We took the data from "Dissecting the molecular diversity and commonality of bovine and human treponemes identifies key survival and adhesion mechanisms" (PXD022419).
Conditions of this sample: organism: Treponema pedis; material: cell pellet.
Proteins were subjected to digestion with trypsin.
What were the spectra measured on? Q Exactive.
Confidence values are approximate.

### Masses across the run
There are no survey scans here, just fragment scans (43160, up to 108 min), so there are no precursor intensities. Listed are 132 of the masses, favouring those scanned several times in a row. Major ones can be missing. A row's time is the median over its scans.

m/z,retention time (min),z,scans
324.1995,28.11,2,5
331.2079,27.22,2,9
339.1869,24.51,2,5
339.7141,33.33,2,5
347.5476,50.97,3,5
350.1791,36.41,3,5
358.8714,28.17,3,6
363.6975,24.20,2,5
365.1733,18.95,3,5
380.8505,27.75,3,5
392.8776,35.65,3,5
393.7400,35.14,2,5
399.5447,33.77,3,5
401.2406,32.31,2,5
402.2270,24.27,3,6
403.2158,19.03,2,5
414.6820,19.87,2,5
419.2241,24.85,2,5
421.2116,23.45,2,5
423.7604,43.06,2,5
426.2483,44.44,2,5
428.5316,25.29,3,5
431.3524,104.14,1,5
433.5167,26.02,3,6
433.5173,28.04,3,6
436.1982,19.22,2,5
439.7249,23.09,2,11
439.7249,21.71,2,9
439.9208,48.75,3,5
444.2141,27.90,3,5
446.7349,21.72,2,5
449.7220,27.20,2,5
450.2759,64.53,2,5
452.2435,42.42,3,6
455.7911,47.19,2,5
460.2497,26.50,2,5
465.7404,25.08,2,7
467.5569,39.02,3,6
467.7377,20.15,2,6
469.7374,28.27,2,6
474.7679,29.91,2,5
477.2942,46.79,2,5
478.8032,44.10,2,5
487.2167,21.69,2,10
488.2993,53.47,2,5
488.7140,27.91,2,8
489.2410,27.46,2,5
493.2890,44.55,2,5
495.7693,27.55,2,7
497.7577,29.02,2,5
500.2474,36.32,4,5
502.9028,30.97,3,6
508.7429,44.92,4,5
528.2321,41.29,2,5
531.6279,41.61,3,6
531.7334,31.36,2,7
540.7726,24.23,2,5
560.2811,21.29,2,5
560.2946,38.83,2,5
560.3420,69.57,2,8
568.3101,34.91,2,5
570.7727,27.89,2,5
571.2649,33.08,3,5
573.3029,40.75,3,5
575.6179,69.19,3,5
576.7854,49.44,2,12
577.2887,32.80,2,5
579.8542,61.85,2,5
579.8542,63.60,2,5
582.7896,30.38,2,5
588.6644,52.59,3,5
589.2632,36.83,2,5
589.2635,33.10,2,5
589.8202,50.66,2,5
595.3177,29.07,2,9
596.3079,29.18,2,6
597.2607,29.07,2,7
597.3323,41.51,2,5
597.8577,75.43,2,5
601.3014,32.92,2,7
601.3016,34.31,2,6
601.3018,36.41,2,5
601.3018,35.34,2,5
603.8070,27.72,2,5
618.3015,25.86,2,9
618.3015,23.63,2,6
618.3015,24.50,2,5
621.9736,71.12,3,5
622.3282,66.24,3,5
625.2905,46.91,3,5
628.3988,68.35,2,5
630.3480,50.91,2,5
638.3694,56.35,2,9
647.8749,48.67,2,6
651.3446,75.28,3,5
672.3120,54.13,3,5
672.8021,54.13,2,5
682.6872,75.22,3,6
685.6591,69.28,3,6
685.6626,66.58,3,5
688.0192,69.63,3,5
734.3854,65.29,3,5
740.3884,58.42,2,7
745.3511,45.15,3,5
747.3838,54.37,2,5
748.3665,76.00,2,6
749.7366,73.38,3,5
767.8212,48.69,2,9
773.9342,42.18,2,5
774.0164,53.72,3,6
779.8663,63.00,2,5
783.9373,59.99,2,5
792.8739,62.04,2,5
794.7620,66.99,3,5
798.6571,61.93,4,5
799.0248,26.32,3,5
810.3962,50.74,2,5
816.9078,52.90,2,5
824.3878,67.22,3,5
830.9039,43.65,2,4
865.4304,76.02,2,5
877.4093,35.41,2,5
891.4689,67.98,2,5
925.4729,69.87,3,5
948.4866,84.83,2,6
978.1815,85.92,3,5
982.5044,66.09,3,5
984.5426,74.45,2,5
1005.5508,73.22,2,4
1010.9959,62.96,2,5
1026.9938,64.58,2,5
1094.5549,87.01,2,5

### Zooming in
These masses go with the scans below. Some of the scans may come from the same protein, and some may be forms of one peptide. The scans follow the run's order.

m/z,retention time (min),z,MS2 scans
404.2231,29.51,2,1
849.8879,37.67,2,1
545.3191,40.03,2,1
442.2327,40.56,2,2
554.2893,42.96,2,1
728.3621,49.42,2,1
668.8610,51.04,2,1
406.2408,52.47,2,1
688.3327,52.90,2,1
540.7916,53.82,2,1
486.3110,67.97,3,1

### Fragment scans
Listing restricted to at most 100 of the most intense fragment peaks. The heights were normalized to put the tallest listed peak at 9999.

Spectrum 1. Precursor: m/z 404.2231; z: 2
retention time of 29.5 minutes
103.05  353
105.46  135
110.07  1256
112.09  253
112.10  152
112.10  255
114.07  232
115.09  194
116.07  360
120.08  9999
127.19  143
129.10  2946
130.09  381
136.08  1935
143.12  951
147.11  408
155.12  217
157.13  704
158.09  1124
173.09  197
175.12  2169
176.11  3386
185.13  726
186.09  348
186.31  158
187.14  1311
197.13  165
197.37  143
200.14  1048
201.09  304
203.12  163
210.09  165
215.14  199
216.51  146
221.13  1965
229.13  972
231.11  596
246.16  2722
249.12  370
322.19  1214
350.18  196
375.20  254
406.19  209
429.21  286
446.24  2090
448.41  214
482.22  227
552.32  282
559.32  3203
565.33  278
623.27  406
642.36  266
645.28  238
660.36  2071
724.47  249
Best candidate: FTIAEAR (0.99)
From: Selenocysteine-specific translation elongation factor (selB, S6A4Q6, Treponema pedis)
Explained peaks: {"imm. R-NH3": 112.09, "imm. F": 120.08, "int. IA-CO": 157.13, "y1-NH3+": 158.09, "int. AE-CO": 173.09, "y1+": 175.12, "int. IA": 185.13, "int. TI-CO": 187.14, "int. TI-H2O": 197.13, "int. AE": 201.09, "int. TI": 215.14, "a2+": 221.13, "y2-NH3+": 229.13, "b2-H2O+": 231.11, "y2+": 246.16, "b2+": 249.12, "y3+": 375.20, "y4-NH3+": 429.21, "y4+": 446.24, "y5+": 559.32, "y6-H2O+": 642.36, "y6+": 660.36}

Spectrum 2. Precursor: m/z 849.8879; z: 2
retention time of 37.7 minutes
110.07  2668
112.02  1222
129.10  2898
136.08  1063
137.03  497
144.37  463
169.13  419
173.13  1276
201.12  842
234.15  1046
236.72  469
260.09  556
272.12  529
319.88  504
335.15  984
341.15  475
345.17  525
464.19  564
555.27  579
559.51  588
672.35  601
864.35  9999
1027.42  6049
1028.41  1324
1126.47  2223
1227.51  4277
Best candidate: VGDSLTVYPSSEEC[Carbamidomethyl]R (0.99)
From: Selenocysteine-specific translation elongation factor (selB, S6A4Q6, Treponema pedis)
Explained peaks: {"a2+": 129.10, "imm. Y": 136.08, "int. SL-CO": 173.13, "int. SL": 201.12, "int. GDS": 260.09, "b3+": 272.12, "y2+": 335.15, "b4-H2O+": 341.15, "y3+": 464.19, "b6-H2O+": 555.27, "b7+": 672.35, "y7+": 864.35, "y8+": 1027.42, "y9+": 1126.47, "y10+": 1227.51}

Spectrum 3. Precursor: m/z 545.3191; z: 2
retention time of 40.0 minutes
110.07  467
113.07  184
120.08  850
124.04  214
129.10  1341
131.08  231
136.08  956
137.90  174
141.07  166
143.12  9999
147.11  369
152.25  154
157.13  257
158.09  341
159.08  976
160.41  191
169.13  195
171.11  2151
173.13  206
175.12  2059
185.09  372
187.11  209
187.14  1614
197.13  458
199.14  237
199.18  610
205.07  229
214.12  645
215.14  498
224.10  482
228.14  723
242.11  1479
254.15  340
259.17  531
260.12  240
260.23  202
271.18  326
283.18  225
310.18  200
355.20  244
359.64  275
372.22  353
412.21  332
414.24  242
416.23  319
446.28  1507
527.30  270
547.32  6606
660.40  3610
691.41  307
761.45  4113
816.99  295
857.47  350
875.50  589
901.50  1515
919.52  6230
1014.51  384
Best candidate: GIGTTITGTLR (0.99)
From: Selenocysteine-specific translation elongation factor (selB, S6A4Q6, Treponema pedis)
Explained peaks: {"int. GT-CO": 131.08, "int. GT-H2O": 141.07, "a2+": 143.12, "y1-NH3+": 158.09, "int. GT": 159.08, "b2+": 171.11, "y1+": 175.12, "int. TI-CO": 187.14, "int. TI-H2O": 197.13, "int. TI": 215.14, "b3+": 228.14, "int. GTT-H2O": 242.11, "int. GTT": 260.12, "y2-NH3+": 271.18, "y3-NH3+": 372.22, "b5-H2O+": 412.21, "y4+": 446.28, "y5+": 547.32, "y6+": 660.40, "y7+": 761.45, "y9-H2O+": 901.50, "y9+": 919.52}

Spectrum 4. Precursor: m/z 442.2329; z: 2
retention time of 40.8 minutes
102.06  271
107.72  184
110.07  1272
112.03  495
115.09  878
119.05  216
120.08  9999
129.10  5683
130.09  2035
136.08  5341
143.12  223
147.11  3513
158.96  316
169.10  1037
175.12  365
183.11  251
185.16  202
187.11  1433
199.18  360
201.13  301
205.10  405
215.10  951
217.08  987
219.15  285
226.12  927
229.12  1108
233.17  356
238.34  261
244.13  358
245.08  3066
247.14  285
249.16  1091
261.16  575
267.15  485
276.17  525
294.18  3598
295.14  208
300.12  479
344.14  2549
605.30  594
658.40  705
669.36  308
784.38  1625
Best candidate: VDEVFFK (0.95)
From: Selenocysteine-specific translation elongation factor (selB, S6A4Q6, Treponema pedis)
Explained peaks: {"imm. E": 102.06, "imm. F": 120.08, "y1-H2O+": 129.10, "y1-NH3+": 130.09, "y1+": 147.11, "a2+": 187.11, "int. EV-CO": 201.13, "b2+": 215.10, "int. DE-CO": 217.08, "int. VF-CO": 219.15, "int. EV": 229.12, "int. DE": 245.08, "int. VF": 247.14, "int. FF-CO": 267.15, "y2-H2O+": 276.17, "y2+": 294.18, "int. FF": 295.14, "b3+": 344.14, "y5+": 669.36, "y6+": 784.38}

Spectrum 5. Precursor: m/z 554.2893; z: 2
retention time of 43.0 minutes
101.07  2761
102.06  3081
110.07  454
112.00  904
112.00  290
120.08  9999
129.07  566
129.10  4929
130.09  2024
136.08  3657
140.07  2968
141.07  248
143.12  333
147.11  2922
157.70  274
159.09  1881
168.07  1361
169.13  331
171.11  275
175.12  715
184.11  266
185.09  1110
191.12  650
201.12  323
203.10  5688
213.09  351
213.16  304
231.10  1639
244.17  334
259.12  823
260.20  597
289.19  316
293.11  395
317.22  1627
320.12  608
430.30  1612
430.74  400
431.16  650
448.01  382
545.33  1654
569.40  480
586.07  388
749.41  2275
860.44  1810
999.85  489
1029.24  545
Best candidate: TEQGFDLGLK (0.99)
From: Zinc metalloprotease (TPE_2150, S6A8Y2, Treponema pedis)
Explained peaks: {"imm. Q": 101.07, "imm. E": 102.06, "imm. F": 120.08, "y1-H2O+": 129.10, "y1-NH3+": 130.09, "int. LG-CO": 143.12, "y1+": 147.11, "int. LG": 171.11, "a2+": 203.10, "b2-H2O+": 213.09, "b2+": 231.10, "y2+": 260.20, "y3+": 317.22, "int. GFD": 320.12, "y4+": 430.30, "y5+": 545.33, "y7+": 749.41, "y8-NH3+": 860.44}

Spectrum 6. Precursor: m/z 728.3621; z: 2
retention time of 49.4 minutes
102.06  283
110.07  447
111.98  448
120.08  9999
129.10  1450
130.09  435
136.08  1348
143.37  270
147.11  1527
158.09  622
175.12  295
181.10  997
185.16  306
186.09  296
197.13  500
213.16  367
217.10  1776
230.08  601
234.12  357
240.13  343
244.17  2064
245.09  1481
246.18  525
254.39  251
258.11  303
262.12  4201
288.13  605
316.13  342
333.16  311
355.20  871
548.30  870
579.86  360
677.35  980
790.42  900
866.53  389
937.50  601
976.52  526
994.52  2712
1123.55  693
Best candidate: FNAEGFLENTSVK (0.99)
From: Selenocysteine-specific translation elongation factor (selB, S6A4Q6, Treponema pedis)
Explained peaks: {"imm. E": 102.06, "imm. F": 120.08, "y1-H2O+": 129.10, "y1-NH3+": 130.09, "y1+": 147.11, "a2+": 234.12, "b2-NH3+": 245.09, "y2+": 246.18, "int. AEG": 258.11, "b2+": 262.12, "b3-NH3+": 316.13, "b3+": 333.16, "y5+": 548.30, "y6+": 677.35, "y7+": 790.42, "y8+": 937.50, "y9-H2O+": 976.52, "y9+": 994.52, "y10+": 1123.55}

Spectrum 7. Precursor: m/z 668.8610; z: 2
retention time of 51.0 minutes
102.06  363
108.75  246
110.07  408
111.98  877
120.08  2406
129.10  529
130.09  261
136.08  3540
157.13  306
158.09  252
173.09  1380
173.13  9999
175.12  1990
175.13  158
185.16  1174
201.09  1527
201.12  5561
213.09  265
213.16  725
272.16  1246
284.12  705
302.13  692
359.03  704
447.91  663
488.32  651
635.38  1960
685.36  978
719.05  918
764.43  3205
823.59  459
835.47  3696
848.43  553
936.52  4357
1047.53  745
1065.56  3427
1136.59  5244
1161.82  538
Best candidate: SLAETAEFTVLR (0.99)
From: Zinc metalloprotease (TPE_2150, S6A8Y2, Treponema pedis)
Explained peaks: {"imm. E": 102.06, "imm. F": 120.08, "y1-NH3+": 158.09, "int. TA": 173.09, "a2+": 173.13, "y1+": 175.12, "int. VL-CO": 185.16, "int. AE": 201.09, "b2+": 201.12, "int. VL": 213.16, "b3+": 272.16, "int. AET-H2O": 284.12, "int. AET": 302.13, "y4+": 488.32, "y5+": 635.38, "y6+": 764.43, "y7+": 835.47, "y8+": 936.52, "y9-H2O+": 1047.53, "y9+": 1065.56, "y10+": 1136.59}

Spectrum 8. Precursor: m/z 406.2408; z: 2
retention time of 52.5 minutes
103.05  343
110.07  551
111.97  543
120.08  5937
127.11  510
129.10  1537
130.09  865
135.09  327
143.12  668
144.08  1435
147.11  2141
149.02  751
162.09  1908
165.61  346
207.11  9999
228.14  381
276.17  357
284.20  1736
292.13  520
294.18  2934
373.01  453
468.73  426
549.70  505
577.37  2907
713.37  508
Best candidate: SFGLLFK (0.80)
From: Zinc metalloprotease (TPE_2150, S6A8Y2, Treponema pedis), if the peptide is right
Explained peaks: {"imm. F": 120.08, "y1-H2O+": 129.10, "y1-NH3+": 130.09, "y1+": 147.11, "a2+": 207.11, "y2-H2O+": 276.17, "int. GLL": 284.20, "b3+": 292.13, "y2+": 294.18, "y5+": 577.37}

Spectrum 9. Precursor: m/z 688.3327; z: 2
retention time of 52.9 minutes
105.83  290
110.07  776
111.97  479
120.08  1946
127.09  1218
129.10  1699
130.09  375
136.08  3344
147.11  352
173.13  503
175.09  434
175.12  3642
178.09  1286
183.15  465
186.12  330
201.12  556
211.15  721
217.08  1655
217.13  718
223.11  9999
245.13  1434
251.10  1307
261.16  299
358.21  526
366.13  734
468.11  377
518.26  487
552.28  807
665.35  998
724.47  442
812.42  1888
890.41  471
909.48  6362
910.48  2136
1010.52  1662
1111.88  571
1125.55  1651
Best candidate: SYDTPFLYVDR (0.99)
From: Selenocysteine-specific translation elongation factor (selB, S6A4Q6, Treponema pedis)
Explained peaks: {"imm. F": 120.08, "imm. Y": 136.08, "y1+": 175.12, "int. DT": 217.08, "int. PF-CO": 217.13, "a2+": 223.11, "int. PF": 245.13, "b2+": 251.10, "int. FL": 261.16, "int. PFL": 358.21, "b3+": 366.13, "y4+": 552.28, "y5+": 665.35, "y6+": 812.42, "y7+": 909.48, "y8+": 1010.52, "y9+": 1125.55}

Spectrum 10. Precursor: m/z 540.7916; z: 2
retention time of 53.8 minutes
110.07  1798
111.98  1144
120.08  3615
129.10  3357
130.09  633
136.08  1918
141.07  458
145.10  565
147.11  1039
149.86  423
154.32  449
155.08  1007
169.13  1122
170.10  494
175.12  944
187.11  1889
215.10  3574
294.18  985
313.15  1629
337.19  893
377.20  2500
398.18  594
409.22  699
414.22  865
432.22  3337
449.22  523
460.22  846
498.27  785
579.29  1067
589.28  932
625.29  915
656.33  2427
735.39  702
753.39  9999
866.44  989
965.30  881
Best candidate: VDIPGTGFFK (0.99)
From: Zinc metalloprotease (TPE_2150, S6A8Y2, Treponema pedis)
Explained peaks: {"imm. F": 120.08, "y1-H2O+": 129.10, "y1-NH3+": 130.09, "y1+": 147.11, "int. PG": 155.08, "a2+": 187.11, "b2+": 215.10, "y2+": 294.18, "int. PGTG": 313.15, "y7++": 377.20, "int. PGTGF": 460.22, "y4+": 498.27, "y6+": 656.33, "y7-H2O+": 735.39, "y7+": 753.39}

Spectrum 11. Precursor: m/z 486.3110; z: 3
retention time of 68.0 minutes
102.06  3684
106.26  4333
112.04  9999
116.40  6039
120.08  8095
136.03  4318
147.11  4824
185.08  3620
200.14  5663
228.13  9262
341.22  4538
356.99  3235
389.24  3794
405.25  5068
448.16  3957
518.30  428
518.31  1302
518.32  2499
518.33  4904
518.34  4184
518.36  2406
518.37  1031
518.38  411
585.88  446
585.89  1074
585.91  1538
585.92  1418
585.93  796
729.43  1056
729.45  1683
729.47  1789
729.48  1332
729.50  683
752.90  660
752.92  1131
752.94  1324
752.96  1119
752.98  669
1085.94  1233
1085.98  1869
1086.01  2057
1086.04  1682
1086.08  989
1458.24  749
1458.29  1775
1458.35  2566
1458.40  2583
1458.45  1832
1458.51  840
Best candidate: KYILPILNLLEK (0.65)
From: Selenocysteine-specific translation elongation factor (selB, S6A4Q6, Treponema pedis), if the peptide is right
Explained peaks: {"imm. E": 102.06, "y1+": 147.11, "y3+": 389.24, "b3+": 405.25, "y9-NH3++": 518.32, "b4+": 518.33, "y6+": 729.45}

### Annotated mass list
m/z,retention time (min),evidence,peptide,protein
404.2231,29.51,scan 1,FTIAEAR,selB
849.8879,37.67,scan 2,VGDSLTVYPSSEEC[Carbamidomethyl]R,selB
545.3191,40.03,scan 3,GIGTTITGTLR,selB
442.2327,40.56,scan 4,VDEVFFK,selB
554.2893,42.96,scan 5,TEQGFDLGLK,Zinc metalloprotease (S6A8Y2)
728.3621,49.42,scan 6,FNAEGFLENTSVK,selB
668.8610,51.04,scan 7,SLAETAEFTVLR,Zinc metalloprotease (S6A8Y2)
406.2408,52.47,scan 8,SFGLLFK (uncertain),"Zinc metalloprotease (S6A8Y2), if the peptide is right"
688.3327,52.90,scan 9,SYDTPFLYVDR,selB
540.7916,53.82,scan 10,VDIPGTGFFK,Zinc metalloprotease (S6A8Y2)
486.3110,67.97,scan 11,KYILPILNLLEK (uncertain),"selB, if the peptide is right"

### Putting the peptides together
- Scans 1, 2, 3, 4, 6 and 9: 6 peptides of Selenocysteine-specific translation elongation factor (selB, S6A4Q6, Treponema pedis). These scans cover residues 164-174, 180-190, 196-210, 266-272, 368-380 and 539-545 of its 578 residues. Scan 11 may belong here too.
- Scans 5, 7 and 10: 3 peptides of Zinc metalloprotease (TPE_2150, S6A8Y2, Treponema pedis). These scans cover residues 265-276, 290-299 and 305-314 of its 450 residues. Scan 8 may belong here too.